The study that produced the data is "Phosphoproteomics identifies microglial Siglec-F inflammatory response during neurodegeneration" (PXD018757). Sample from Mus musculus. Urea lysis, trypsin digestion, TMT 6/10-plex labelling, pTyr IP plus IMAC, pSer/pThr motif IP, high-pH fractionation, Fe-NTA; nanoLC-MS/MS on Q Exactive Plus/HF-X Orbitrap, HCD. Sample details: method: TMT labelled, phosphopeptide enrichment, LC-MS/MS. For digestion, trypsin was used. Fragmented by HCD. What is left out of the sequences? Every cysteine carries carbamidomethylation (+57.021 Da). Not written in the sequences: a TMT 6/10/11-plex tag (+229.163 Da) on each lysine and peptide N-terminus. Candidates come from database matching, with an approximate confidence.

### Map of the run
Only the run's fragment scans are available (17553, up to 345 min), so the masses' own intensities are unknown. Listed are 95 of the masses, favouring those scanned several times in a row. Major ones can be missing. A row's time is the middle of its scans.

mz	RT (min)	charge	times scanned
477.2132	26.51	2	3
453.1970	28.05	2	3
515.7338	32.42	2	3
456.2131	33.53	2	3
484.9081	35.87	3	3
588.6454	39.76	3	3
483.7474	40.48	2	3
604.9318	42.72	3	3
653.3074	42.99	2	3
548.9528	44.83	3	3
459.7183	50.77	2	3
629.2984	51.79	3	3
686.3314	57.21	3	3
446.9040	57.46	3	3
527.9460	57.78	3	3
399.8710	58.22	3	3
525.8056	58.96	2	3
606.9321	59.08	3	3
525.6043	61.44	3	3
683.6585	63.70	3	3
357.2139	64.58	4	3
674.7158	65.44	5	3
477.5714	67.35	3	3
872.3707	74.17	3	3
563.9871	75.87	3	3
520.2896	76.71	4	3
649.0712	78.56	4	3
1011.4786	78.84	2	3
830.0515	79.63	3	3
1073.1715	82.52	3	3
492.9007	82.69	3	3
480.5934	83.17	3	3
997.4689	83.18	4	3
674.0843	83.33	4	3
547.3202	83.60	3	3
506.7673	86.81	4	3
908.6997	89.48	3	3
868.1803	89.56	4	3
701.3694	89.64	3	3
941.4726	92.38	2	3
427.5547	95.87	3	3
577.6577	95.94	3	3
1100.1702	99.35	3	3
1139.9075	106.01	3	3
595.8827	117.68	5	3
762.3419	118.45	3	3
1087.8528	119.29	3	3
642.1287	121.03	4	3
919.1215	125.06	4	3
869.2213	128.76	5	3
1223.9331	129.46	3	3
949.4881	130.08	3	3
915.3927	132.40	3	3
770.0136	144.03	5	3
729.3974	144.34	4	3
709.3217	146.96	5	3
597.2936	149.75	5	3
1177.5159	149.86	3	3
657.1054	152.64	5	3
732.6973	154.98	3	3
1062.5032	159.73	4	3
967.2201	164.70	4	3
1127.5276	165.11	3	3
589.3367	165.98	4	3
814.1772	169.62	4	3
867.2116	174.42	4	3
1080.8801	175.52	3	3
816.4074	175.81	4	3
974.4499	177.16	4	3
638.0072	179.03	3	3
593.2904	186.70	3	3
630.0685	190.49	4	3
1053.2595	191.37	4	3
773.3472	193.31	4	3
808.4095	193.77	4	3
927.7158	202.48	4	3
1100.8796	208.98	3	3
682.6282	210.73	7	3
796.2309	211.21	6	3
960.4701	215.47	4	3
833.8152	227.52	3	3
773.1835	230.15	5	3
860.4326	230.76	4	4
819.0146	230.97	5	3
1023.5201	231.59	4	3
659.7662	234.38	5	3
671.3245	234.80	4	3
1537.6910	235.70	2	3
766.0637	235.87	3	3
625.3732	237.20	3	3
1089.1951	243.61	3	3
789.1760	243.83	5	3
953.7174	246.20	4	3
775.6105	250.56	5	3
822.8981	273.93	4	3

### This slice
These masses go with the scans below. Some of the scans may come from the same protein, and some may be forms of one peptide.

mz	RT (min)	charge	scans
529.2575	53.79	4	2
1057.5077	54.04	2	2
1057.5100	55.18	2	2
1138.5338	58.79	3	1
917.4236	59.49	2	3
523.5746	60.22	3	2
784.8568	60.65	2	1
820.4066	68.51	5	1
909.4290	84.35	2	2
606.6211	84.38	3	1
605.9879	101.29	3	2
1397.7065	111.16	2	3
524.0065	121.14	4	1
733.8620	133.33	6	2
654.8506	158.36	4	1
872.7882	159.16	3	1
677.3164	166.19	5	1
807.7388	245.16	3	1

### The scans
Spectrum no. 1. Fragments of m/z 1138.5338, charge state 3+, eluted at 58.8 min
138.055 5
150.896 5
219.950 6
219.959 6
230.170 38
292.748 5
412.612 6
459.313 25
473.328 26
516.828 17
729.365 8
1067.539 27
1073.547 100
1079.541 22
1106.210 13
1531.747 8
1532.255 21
Annotation: nothing assigned
Sequence: none found

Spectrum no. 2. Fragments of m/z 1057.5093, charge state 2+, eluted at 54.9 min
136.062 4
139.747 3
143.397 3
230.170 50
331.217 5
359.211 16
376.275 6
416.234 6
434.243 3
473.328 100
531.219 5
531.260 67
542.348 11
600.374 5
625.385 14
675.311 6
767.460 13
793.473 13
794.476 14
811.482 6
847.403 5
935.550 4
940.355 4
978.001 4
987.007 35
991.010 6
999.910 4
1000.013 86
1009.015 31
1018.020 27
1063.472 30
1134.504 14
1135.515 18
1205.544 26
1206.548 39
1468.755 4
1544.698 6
Annotation: 230.17 (tag ion); 331.22 (a1); 359.21 (b1); 376.28 (y1); 416.23 (b2); 473.33 (y2); 531.26 (b3); 542.35 (y3-H3PO4); 675.31 (b5); 811.48 (y6-H3PO4); 847.40 (b7); 1063.47 (b9); 1134.50 (b10); 1135.52 (b10 iso1); 1205.54 (b11)
Sequence: EGDGSATTDAAPATS[+79.9663]PK
P(correct): 95%
Protein: Neuromodulin (Gap43, P06837)

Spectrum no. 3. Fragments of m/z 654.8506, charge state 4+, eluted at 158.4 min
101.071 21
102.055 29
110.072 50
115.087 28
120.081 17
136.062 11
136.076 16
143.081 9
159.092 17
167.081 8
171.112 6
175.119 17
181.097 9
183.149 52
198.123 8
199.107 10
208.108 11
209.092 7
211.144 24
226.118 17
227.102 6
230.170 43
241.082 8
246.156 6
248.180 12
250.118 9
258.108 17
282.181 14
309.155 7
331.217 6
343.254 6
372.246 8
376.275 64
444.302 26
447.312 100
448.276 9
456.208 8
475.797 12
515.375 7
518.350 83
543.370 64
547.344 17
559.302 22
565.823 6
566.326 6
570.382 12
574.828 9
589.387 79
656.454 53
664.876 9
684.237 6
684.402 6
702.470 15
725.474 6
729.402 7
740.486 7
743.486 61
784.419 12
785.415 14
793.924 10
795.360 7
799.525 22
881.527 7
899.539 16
Annotation: 101.07 (Imm-Q); 102.06 (Imm-E); 115.09 (internal AA-CO); 143.08 (internal AA); 171.11 (internal PT-CO); 181.10 (internal PT-H2O); 183.15 (internal PL-CO); 199.11 (internal PT); 209.09 (internal EP-H2O); 211.14 (internal PL); 227.10 (internal EP); 230.17 (tag ion); 258.11 (internal QE); 282.18 (internal PLA); 331.22 (b1); 376.28 (y1); 444.30 (b2); 447.31 (y2); 456.21 (internal PTQE); 515.38 (a3); 518.35 (y3); 543.37 (b3); 589.39 (y4); 656.45 (b4); 702.47 (y5); 725.47 (b5-H2O); 743.49 (b5); 799.53 (y6); 899.54 (b7-H3PO4)
Sequence: TLVLSSS[+79.9663]PTS[+79.9663]PTQEPLAAAK
P(correct): 55%
Other possibilities: TLVLSS[+79.9663]SPTS[+79.9663]PTQEPLAAAK 10%; TLVLSSS[+79.9663]PT[+79.9663]SPTQEPLAAAK 10%; TLVLSSS[+79.9663]PTSPT[+79.9663]QEPLAAAK 5%; something unlisted 20%
The doubt is over which residue is modified.
Protein: Rab-3A-interacting protein (Rab3ip, Q68EF0)

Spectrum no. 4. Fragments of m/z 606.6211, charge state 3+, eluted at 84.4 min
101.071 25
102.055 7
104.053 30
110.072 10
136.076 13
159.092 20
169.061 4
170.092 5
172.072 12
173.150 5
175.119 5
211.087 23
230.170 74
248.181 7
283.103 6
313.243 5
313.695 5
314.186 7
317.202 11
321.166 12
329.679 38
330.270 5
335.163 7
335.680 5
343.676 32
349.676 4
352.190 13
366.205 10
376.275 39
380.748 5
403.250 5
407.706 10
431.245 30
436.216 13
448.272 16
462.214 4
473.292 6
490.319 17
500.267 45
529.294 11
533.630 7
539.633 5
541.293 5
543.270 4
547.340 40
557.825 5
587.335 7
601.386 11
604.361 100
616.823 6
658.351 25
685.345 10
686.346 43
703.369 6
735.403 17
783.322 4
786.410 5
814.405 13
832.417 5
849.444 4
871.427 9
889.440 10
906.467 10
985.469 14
Annotation: 101.07 (Imm-Q); 104.05 (Imm-M); 159.09 (Imm-W); 172.07 (internal GN); 230.17 (tag ion); 317.20 (b1); 376.28 (y1); 403.25 (a2); 431.25 (b2); 473.29 (y2-NH3); 490.32 (y2); 500.27 (b3-H3PO4); 547.34 (y3); 587.34 (y4-NH3); 604.36 (y4); 686.35 (b4-H3PO4); 735.40 (y5); 814.41 (b5-H3PO4); 832.42 (y6-NH3); 849.44 (y6); 871.43 (b6-H3PO4); 889.44 (y7-NH3); 906.47 (y7); 985.47 (b7-H3PO4)
Sequence: SNS[+79.9663]WQGNMGGNK
P(correct): 99%
Protein: Isoform 8 of Disintegrin and metalloproteinase domain-containing protein 22 (Adam22, Q9R1V6-10) (or a close relative)

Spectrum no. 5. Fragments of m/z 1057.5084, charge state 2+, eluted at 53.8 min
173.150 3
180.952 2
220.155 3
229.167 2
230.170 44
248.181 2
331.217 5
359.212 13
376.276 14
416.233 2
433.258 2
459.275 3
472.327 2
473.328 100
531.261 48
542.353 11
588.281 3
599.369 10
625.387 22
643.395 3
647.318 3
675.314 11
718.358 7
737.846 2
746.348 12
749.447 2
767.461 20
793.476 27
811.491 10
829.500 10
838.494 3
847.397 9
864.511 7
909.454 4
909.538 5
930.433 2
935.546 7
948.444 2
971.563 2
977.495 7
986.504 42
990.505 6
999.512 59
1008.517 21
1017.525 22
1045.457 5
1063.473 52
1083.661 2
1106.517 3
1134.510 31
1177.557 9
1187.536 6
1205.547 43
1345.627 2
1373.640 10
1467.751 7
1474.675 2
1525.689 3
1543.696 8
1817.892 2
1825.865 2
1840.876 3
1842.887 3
The same precursor as scan 2. The peaks in common include that scan's b3, b5, b7, b9, b10, b11, y1 and y2.
Annotation: 230.17 (tag ion); 331.22 (a1); 359.21 (b1); 376.28 (y1); 416.23 (b2); 473.33 (y2); 531.26 (b3); 542.35 (y3-H3PO4); 588.28 (b4); 643.40 (y4-H3PO4); 647.32 (a5); 675.31 (b5); 718.36 (a6); 746.35 (b6); 811.49 (y6-H3PO4); 847.40 (b7); 930.43 (b8-H2O); 948.44 (b8); 1008.52 (precursor-H3PO4^2+); 1045.46 (b9-H2O); 1063.47 (b9); 1106.52 (a10); 1134.51 (b10); 1177.56 (a11); 1187.54 (b11-H2O); 1205.55 (b11); 1373.64 (b13); 1474.68 (b14); 1543.70 (b15-H3PO4)
Sequence: EGDGSATTDAAPATS[+79.9663]PK
P(correct): 99%
Protein: Neuromodulin (Gap43, P06837)

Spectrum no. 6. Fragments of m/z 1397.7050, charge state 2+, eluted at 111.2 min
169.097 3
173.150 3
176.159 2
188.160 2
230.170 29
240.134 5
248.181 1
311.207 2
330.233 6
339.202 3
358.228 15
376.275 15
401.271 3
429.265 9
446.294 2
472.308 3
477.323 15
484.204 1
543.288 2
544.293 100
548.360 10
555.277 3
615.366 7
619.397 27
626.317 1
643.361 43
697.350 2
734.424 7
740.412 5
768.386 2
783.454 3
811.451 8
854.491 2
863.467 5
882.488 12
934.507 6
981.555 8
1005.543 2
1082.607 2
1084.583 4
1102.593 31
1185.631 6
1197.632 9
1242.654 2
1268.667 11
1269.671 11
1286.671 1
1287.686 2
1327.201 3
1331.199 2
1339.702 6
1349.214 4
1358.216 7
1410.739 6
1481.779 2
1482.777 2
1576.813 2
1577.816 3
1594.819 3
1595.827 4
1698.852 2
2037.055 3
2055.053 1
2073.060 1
Annotation: 169.10 (internal PA); 230.17 (tag ion); 240.13 (internal PAA); 330.23 (a1); 339.20 (internal VPAA); 358.23 (b1); 376.28 (y1); 401.27 (a2); 429.27 (b2); 477.32 (y2); 484.20 (internal PAAED); 544.29 (b3); 548.36 (y3); 555.28 (internal PAAVTD); 615.37 (a4); 619.40 (y4); 643.36 (b4); 734.42 (y5); 740.41 (b5); 783.45 (a6); 811.45 (b6); 854.49 (a7); 863.47 (y6); 882.49 (b7); 934.51 (y7); 981.56 (b8); 1005.54 (y8); 1082.61 (b9); 1084.58 (y9-H2O); 1102.59 (y9); 1185.63 (y10-H3PO4); 1197.63 (b10); 1268.67 (b11); 1269.67 (b11 iso1); 1286.67 (y11-H3PO4); 1339.70 (b12); 1410.74 (b13); 1594.82 (b15-H3PO4); 1595.83 (b15-H3PO4 iso1)
Sequence: QADVPAAVTDAAATT[+79.9663]PAAEDAATK
P(correct): 95%
Protein: Neuromodulin (Gap43, P06837)

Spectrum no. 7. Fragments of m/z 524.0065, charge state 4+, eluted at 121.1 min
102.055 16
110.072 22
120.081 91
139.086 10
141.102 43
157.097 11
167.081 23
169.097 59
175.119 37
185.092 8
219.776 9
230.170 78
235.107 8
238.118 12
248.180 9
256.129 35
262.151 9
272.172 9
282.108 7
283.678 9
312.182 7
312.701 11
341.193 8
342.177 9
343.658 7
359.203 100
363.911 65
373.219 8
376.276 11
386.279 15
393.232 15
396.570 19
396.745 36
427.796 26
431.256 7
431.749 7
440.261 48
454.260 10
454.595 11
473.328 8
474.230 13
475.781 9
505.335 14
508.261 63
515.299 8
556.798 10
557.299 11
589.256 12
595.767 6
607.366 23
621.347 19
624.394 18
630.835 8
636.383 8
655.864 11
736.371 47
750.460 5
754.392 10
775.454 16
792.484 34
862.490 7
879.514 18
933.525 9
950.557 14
Annotation: 120.08 (Imm-F); 175.12 (y1); 230.17 (tag ion); 262.15 (y2); 341.19 (y3-H2O); 342.18 (y3-NH3); 343.66 (y6^2+); 359.20 (y3); 393.23 (b1); 474.23 (y4); 508.26 (b2); 556.80 (y8-H3PO4^2+); 557.30 (y8-H3PO4^2+ iso1); 589.26 (y5); 621.35 (b3); 736.37 (b4)
Sequence: YDLDFKS[+79.9663]PDDPSR
P(correct): 99%
Protein: Alpha-enolase (Eno1, P17182)

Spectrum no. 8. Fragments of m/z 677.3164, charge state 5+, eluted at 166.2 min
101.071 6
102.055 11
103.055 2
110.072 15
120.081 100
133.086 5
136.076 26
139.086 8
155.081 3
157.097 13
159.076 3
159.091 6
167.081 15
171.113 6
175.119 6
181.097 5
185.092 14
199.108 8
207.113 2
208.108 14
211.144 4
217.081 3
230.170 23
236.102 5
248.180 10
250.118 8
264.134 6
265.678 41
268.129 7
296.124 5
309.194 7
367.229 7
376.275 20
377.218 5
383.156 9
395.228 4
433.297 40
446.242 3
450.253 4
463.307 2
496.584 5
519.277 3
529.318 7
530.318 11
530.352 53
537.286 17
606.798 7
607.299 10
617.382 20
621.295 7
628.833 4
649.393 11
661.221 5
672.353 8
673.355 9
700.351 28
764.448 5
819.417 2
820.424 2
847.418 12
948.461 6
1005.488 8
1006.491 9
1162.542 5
Annotation: nothing assigned
Sequence: unknown

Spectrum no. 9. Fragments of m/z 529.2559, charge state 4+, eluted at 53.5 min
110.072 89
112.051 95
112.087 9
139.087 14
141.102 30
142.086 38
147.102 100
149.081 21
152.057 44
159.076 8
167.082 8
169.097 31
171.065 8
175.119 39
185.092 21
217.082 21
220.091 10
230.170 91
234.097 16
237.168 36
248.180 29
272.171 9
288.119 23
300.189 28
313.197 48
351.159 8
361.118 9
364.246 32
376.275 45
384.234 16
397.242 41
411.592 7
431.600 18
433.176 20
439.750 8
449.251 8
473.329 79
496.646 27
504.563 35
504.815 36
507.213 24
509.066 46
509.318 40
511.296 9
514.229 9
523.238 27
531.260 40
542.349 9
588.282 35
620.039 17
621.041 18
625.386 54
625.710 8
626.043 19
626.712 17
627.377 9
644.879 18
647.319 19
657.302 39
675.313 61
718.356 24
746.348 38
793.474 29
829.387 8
The same neutral mass as scan 5, at another charge and at about the same time. Shared peaks include that scan's b3, b4, b5, b6, y1 and y2.
Annotation: 230.17 (tag ion); 237.17 (y2^2+); 288.12 (internal TDA); 376.28 (y1); 473.33 (y2); 531.26 (b3); 542.35 (y3-H3PO4); 588.28 (b4); 647.32 (a5); 657.30 (b5-H2O); 675.31 (b5); 718.36 (a6); 746.35 (b6); 829.39 (b7-H2O)
Sequence: EGDGSATTDAAPATS[+79.9663]PK
P(correct): 70%
Other possibilities: EGDGSATT[+79.9663]DAAPATSPK 5%; EGDGSATTDAAPAT[+79.9663]SPK 5%; something unlisted 20%
The doubt is over which residue is modified.
Protein: Neuromodulin (Gap43, P06837)

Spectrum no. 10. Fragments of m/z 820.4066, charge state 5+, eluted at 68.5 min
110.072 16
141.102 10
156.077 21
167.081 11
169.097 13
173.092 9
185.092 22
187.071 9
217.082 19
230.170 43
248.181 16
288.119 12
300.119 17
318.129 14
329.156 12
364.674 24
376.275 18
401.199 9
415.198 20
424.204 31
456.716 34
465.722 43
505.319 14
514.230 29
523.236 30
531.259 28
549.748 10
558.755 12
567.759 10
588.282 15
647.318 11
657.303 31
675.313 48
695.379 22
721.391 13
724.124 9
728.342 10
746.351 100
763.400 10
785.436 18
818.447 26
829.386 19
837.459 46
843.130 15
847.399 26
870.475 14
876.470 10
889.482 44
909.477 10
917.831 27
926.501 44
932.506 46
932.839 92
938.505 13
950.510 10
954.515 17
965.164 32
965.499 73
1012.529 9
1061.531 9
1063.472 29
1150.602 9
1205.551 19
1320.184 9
Compared with scan 2, the neutral mass is about 1983.99 Da heavier. Recurring here: scan 2's b3, b5, b7, b9, b11 and y1.
Annotation: 230.17 (tag ion); 288.12 (internal TDA); 300.12 (internal TTD-H2O); 318.13 (internal TTD); 376.28 (y1); 505.32 (y2); 531.26 (b3); 588.28 (b4); 647.32 (a5); 657.30 (b5-H2O); 675.31 (b5); 721.39 (y4); 728.34 (b6-H2O); 746.35 (b6); 785.44 (internal PSKAGD); 818.45 (y5); 829.39 (b7-H2O); 837.46 (y12^2+); 847.40 (b7); 889.48 (y6); 965.16 (y21^3+); 965.50 (y21^3+ iso1); 1012.53 (y23^3+); 1061.53 (y8); 1063.47 (b9); 1205.55 (b11)
Sequence: EGDGSATTDAAPATS[+79.9663]PKAEEPSKAGDAPSEEK
P(correct): 75%
Other possibilities: EGDGSATTDAAPAT[+79.9663]SPKAEEPSKAGDAPSEEK 10%
The doubt is over which residue is modified.
Protein: Neuromodulin (Gap43, P06837)

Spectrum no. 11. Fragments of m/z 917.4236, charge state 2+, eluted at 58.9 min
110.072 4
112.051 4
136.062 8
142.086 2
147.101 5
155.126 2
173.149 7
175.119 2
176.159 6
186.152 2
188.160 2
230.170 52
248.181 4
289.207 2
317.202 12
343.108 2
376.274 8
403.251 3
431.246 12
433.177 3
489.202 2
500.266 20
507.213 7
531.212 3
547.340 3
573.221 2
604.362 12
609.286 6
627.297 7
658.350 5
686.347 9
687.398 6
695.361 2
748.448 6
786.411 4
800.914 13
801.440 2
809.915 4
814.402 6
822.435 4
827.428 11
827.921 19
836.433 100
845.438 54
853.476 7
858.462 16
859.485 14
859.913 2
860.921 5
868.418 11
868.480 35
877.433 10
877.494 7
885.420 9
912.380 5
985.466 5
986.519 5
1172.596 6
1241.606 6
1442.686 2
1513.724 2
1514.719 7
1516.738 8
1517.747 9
Relative to scan 4, the neutral mass is about 15.99 Da heavier. The peaks in common include that scan's b1, b2, y1, y3 and y4.
Annotation: 230.17 (tag ion); 289.21 (a1); 317.20 (b1); 376.27 (y1); 403.25 (a2); 431.25 (b2); 500.27 (b3-H3PO4); 547.34 (y3); 604.36 (y4); 686.35 (b4-H3PO4); 687.40 (y5-CH4SO); 801.44 (y6-CH4SO); 814.40 (b5-H3PO4); 858.46 (y7-CH4SO); 885.42 (precursor-CH4SO^2+); 912.38 (b5); 985.47 (b7-H3PO4); 986.52 (y8-CH4SO); 1172.60 (y9-CH4SO)
Sequence: SNS[+79.9663]WQGNM[+15.9949]GGNK
P(correct): 99%
Protein: Isoform 8 of Disintegrin and metalloproteinase domain-containing protein 22 (Adam22, Q9R1V6-10) (or a close relative)

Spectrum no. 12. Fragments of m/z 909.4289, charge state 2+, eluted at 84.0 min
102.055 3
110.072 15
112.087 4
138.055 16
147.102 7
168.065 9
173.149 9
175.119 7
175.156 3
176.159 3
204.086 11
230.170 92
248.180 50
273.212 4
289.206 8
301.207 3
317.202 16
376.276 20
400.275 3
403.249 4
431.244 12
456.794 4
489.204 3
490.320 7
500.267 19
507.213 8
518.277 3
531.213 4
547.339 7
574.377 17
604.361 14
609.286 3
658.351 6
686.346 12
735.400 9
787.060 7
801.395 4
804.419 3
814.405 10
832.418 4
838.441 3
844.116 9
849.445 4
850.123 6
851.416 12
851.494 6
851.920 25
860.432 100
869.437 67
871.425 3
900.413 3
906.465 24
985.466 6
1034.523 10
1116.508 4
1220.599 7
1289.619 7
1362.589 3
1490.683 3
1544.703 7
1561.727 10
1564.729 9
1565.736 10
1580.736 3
The same neutral mass as scan 4, in a different charge state and at about the same time. Shared peaks include scan 4's b2, y1, y2, y3, y4, y5, y6 and y7.
Annotation: 230.17 (tag ion); 289.21 (a1); 317.20 (b1); 376.28 (y1); 403.25 (a2); 431.24 (b2); 490.32 (y2); 500.27 (b3-H3PO4); 547.34 (y3); 604.36 (y4); 686.35 (b4-H3PO4); 735.40 (y5); 814.41 (b5-H3PO4); 832.42 (y6-NH3); 849.45 (y6); 860.43 (precursor-H3PO4^2+); 871.43 (b6-H3PO4); 900.41 (precursor-H2O^2+); 906.47 (y7); 985.47 (b7-H3PO4); 1034.52 (y8); 1116.51 (b8-H3PO4); 1220.60 (y9); 1289.62 (y10-H3PO4)
Sequence: SNS[+79.9663]WQGNMGGNK
P(correct): 99%
Protein: Isoform 8 of Disintegrin and metalloproteinase domain-containing protein 22 (Adam22, Q9R1V6-10) (or a close relative)

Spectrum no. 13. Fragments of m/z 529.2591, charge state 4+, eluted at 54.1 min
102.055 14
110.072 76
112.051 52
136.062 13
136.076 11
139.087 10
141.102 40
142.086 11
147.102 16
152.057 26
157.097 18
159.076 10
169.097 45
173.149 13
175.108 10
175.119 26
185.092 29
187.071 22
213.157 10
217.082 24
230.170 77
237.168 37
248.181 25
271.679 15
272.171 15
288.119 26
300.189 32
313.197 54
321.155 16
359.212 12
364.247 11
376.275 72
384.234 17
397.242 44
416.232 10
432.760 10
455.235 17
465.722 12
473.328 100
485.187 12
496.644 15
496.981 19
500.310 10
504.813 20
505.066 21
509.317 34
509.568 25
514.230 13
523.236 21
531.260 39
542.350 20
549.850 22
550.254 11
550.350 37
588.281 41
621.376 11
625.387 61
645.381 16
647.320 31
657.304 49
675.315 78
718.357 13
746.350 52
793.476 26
The same neutral mass as scan 2, in a different charge state. Shared peaks include scan 2's b1, b2, b3, b5, y1 and y2.
Annotation: 102.06 (Imm-E); 230.17 (tag ion); 237.17 (y2^2+); 271.68 (y3-H3PO4^2+); 288.12 (internal TDA); 359.21 (b1); 376.28 (y1); 416.23 (b2); 455.24 (y6^2+); 473.33 (y2); 531.26 (b3); 542.35 (y3-H3PO4); 588.28 (b4); 647.32 (a5); 657.30 (b5-H2O); 675.32 (b5); 718.36 (a6); 746.35 (b6)
Sequence: EGDGSATTDAAPATS[+79.9663]PK
P(correct): 95%
Protein: Neuromodulin (Gap43, P06837)

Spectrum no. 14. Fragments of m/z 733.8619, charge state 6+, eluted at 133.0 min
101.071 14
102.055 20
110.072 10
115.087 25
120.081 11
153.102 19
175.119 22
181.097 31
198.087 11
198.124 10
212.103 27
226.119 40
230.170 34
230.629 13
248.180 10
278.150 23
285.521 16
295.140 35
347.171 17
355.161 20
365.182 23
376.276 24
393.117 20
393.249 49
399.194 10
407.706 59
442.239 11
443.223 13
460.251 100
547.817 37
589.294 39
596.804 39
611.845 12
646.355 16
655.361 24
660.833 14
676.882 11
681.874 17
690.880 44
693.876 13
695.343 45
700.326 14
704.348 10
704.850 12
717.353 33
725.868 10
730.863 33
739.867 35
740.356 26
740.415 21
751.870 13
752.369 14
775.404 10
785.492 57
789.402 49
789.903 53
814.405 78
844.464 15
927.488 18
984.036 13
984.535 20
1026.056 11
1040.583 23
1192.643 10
Annotation: nothing assigned
Sequence: no reliable match

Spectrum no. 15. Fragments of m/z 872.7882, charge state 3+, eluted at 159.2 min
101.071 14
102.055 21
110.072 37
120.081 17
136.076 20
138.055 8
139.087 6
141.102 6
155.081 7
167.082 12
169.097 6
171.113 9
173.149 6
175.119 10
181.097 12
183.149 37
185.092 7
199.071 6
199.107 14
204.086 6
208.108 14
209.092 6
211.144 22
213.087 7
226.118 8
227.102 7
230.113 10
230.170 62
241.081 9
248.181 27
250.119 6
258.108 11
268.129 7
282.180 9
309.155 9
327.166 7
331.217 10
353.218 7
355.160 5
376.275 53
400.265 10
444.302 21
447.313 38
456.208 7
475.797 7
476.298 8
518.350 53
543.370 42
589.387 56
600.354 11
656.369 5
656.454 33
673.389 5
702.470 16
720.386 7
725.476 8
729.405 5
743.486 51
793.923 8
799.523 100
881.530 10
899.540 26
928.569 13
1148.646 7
Annotation: 101.07 (Imm-Q); 102.06 (Imm-E); 171.11 (internal PT-CO); 181.10 (internal PT-H2O); 183.15 (internal PL-CO); 199.11 (internal PT); 209.09 (internal EP-H2O); 211.14 (internal PL); 227.10 (internal EP); 230.11 (internal TQ); 230.17 (tag ion); 258.11 (internal QE); 282.18 (internal PLA); 309.16 (internal PTQ-H2O); 327.17 (internal PTQ); 331.22 (b1); 353.22 (internal PLAA); 355.16 (internal QEP); 376.28 (y1); 400.27 (y6^2+); 444.30 (b2); 447.31 (y2); 456.21 (internal PTQE); 518.35 (y3); 543.37 (b3); 589.39 (y4); 656.45 (b4); 702.47 (y5); 725.48 (b5-H2O); 743.49 (b5); 799.52 (y6); 899.54 (b7-H3PO4); 928.57 (y7)
Sequence: TLVLSSS[+79.9663]PTS[+79.9663]PTQEPLAAAK
P(correct): 65%
Other possibilities: TLVLSS[+79.9663]SPTS[+79.9663]PTQEPLAAAK 15%; TLVLSSS[+79.9663]PT[+79.9663]SPTQEPLAAAK 5%; TLVLSSS[+79.9663]PTSPT[+79.9663]QEPLAAAK 5%
The doubt is over which residue is modified.
Protein: Rab-3A-interacting protein (Rab3ip, Q68EF0)

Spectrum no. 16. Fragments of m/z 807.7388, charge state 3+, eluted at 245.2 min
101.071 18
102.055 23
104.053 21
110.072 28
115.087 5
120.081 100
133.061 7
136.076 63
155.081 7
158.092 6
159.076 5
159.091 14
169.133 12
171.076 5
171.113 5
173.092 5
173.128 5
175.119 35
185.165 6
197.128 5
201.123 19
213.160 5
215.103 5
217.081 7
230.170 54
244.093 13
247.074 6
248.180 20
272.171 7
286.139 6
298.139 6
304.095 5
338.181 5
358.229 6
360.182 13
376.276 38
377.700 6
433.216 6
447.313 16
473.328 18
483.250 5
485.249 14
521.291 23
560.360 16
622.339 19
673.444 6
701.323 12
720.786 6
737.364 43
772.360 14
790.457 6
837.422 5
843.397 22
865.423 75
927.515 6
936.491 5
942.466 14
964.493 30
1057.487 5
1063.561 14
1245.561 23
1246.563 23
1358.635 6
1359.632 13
Annotation: 101.07 (Imm-Q); 102.06 (Imm-E); 104.05 (Imm-M); 120.08 (Imm-F); 136.08 (Imm-Y); 158.09 (y1-NH3); 159.08 (internal AS); 171.11 (internal IG); 175.12 (y1); 185.17 (internal VI-CO); 213.16 (internal VI); 215.10 (internal DV); 217.08 (internal TD); 230.17 (tag ion); 244.09 (internal DQ); 247.07 (internal MD); 286.14 (internal DVA); 304.10 (internal GMD); 338.18 (y2); 358.23 (b2); 485.25 (y3); 521.29 (b3); 622.34 (b4); 701.32 (y5); 737.36 (b5); 772.36 (y6); 843.40 (y7); 865.42 (b6); 936.49 (a7); 942.47 (y8); 964.49 (b7); 1057.49 (y9); 1063.56 (b8); 1245.56 (y11); 1246.56 (y11 iso1); 1358.64 (y12)
Sequence: AGYTDQVVIGMDVAASEFYR
P(correct): 99%
Protein: Alpha-enolase (Eno1, P17182)

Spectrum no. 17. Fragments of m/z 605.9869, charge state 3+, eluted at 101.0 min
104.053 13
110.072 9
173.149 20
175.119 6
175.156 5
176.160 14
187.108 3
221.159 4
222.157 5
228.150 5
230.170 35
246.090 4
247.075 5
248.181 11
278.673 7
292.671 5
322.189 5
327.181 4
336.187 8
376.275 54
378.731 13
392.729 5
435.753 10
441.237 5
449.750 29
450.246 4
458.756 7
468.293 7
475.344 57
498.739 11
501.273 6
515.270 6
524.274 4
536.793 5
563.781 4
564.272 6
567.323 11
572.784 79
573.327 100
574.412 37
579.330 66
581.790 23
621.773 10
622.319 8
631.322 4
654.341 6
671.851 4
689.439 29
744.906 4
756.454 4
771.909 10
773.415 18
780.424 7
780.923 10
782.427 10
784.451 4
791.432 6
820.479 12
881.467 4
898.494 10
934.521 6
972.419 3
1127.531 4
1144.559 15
Annotation: 104.05 (Imm-M); 228.15 (b2-H3PO4^2+); 230.17 (tag ion); 246.09 (internal NM); 247.08 (internal MD); 292.67 (b3-H3PO4^2+); 336.19 (b4-H3PO4^2+); 376.28 (y1); 392.73 (b5-H3PO4^2+); 449.75 (b6-H3PO4^2+); 458.76 (y6-H2O^2+); 475.34 (y2); 498.74 (b6^2+); 515.27 (b7-H3PO4^2+); 572.78 (b8-H3PO4^2+); 573.33 (precursor-H3PO4^3+); 574.41 (y3); 621.77 (b8^2+); 622.32 (b9-H3PO4^2+); 671.85 (b10-H3PO4^2+); 689.44 (y4); 784.45 (b5-H3PO4); 820.48 (y5); 898.49 (b6-H3PO4); 934.52 (y6); 1144.56 (b8-H3PO4)
Sequence: S[+79.9663]RESLNMDVVK
P(correct): 95%
Protein: Kinesin light chain 1 (Klc1, O88447)

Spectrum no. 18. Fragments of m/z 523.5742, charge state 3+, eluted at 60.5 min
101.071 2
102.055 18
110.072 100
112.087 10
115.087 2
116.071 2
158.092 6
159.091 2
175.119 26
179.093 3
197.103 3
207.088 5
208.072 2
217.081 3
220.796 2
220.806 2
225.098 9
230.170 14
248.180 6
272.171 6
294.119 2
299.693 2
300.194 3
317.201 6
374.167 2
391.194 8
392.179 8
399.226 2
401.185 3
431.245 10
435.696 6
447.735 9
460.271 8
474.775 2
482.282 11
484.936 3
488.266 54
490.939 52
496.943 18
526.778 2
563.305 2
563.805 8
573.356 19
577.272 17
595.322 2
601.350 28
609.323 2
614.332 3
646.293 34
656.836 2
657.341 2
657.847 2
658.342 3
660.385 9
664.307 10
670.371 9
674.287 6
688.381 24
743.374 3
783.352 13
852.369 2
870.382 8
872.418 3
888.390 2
Annotation: 102.06 (Imm-E); 110.07 (Imm-H); 112.09 (Imm-R-NH3); 158.09 (y1-NH3); 159.09 (Imm-W); 175.12 (y1); 197.10 (internal SH-CO); 207.09 (internal SH-H2O); 217.08 (internal SE); 225.10 (internal SH); 230.17 (tag ion); 317.20 (b1); 374.17 (y3-NH3); 391.19 (y3); 392.18 (y6-H3PO4^2+); 431.25 (b2); 435.70 (y7-H3PO4^2+); 447.74 (b7-H3PO4^2+); 460.27 (a3); 488.27 (b3); 573.36 (a4); 577.27 (y4); 601.35 (b4); 646.29 (y5-H3PO4); 660.39 (a5); 670.37 (b5-H2O); 688.38 (b5); 783.35 (y6-H3PO4); 870.38 (y7-H3PO4)
Sequence: SNGLSHS[+79.9663]WSER
P(correct): 98%
Protein: Isoform 8 of Disintegrin and metalloproteinase domain-containing protein 22 (Adam22, Q9R1V6-10) (or a close relative)

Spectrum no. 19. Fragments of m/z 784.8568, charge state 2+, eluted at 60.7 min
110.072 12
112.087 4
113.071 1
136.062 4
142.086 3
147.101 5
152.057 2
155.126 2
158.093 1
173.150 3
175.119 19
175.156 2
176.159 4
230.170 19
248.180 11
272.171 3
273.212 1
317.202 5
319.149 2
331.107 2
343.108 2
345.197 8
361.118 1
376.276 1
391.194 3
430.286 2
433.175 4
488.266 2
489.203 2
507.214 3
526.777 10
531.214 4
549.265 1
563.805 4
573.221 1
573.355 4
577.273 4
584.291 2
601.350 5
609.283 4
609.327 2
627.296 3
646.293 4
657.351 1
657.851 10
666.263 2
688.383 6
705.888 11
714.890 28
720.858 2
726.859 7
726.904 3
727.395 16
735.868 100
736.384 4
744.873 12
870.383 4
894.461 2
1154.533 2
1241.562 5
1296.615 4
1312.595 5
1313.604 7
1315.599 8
Same neutral mass as scan 18, at another charge and at about the same time. The peaks in common include that scan's b1, b3, b4, b5, y1, y3 and y4.
Annotation: 110.07 (Imm-H); 112.09 (Imm-R-NH3); 158.09 (y1-NH3); 175.12 (y1); 230.17 (tag ion); 317.20 (b1); 391.19 (y3); 488.27 (b3); 573.36 (a4); 577.27 (y4); 584.29 (b9-H3PO4^2+); 601.35 (b4); 646.29 (y5-H3PO4); 688.38 (b5); 735.87 (precursor-H3PO4^2+); 870.38 (y7-H3PO4); 894.46 (b7-H3PO4); 1154.53 (y10-H3PO4); 1296.62 (b10-H3PO4)
Sequence: SNGLSHS[+79.9663]WSER
P(correct): 99%
Protein: Isoform 8 of Disintegrin and metalloproteinase domain-containing protein 22 (Adam22, Q9R1V6-10) (or a close relative)

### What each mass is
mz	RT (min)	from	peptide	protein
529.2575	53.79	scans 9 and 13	EGDGSATTDAAPATS[+79.9663]PK	Gap43
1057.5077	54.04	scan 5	EGDGSATTDAAPATS[+79.9663]PK	Gap43
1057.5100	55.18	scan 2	EGDGSATTDAAPATS[+79.9663]PK	Gap43
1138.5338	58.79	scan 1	unassigned	-
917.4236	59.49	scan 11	SNS[+79.9663]WQGNM[+15.9949]GGNK	Adam22 (or a close relative)
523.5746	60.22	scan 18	SNGLSHS[+79.9663]WSER	Adam22 (or a close relative)
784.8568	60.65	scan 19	SNGLSHS[+79.9663]WSER	Adam22 (or a close relative)
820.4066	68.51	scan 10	EGDGSATTDAAPATS[+79.9663]PKAEEPSKAGDAPSEEK (site uncertain)	Gap43
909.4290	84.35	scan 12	SNS[+79.9663]WQGNMGGNK	Adam22 (or a close relative)
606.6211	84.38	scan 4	SNS[+79.9663]WQGNMGGNK	Adam22 (or a close relative)
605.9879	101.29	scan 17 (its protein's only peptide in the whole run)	S[+79.9663]RESLNMDVVK	Klc1 (rests on one peptide)
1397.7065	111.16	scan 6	QADVPAAVTDAAATT[+79.9663]PAAEDAATK	Gap43
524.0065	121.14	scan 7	YDLDFKS[+79.9663]PDDPSR	Eno1
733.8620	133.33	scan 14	unassigned	-
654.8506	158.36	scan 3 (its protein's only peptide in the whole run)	TLVLSSS[+79.9663]PTS[+79.9663]PTQEPLAAAK (site uncertain)	Rab3ip (rests on one peptide)
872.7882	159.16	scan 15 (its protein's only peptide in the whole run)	TLVLSSS[+79.9663]PTS[+79.9663]PTQEPLAAAK (site uncertain)	Rab3ip (rests on one peptide)
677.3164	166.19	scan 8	unassigned	-
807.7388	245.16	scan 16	AGYTDQVVIGMDVAASEFYR	Eno1

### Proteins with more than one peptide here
- Scans 2, 5, 6, 9, 10 and 13: 3 peptides of Neuromodulin (Gap43, P06837). These scans cover residues 82-113 and 158-181 of its 227 residues.
- Scans 4, 11, 12, 18 and 19: 2 peptides of Isoform 8 of Disintegrin and metalloproteinase domain-containing protein 22 (Adam22, Q9R1V6-10). These scans cover residues 766-776 and 794-805 of its 907 residues. Each could also come from a close relative.
- Scans 7 and 16: 2 peptides of Alpha-enolase (Eno1, P17182). These scans cover residues 234-253 and 257-269 of its 434 residues.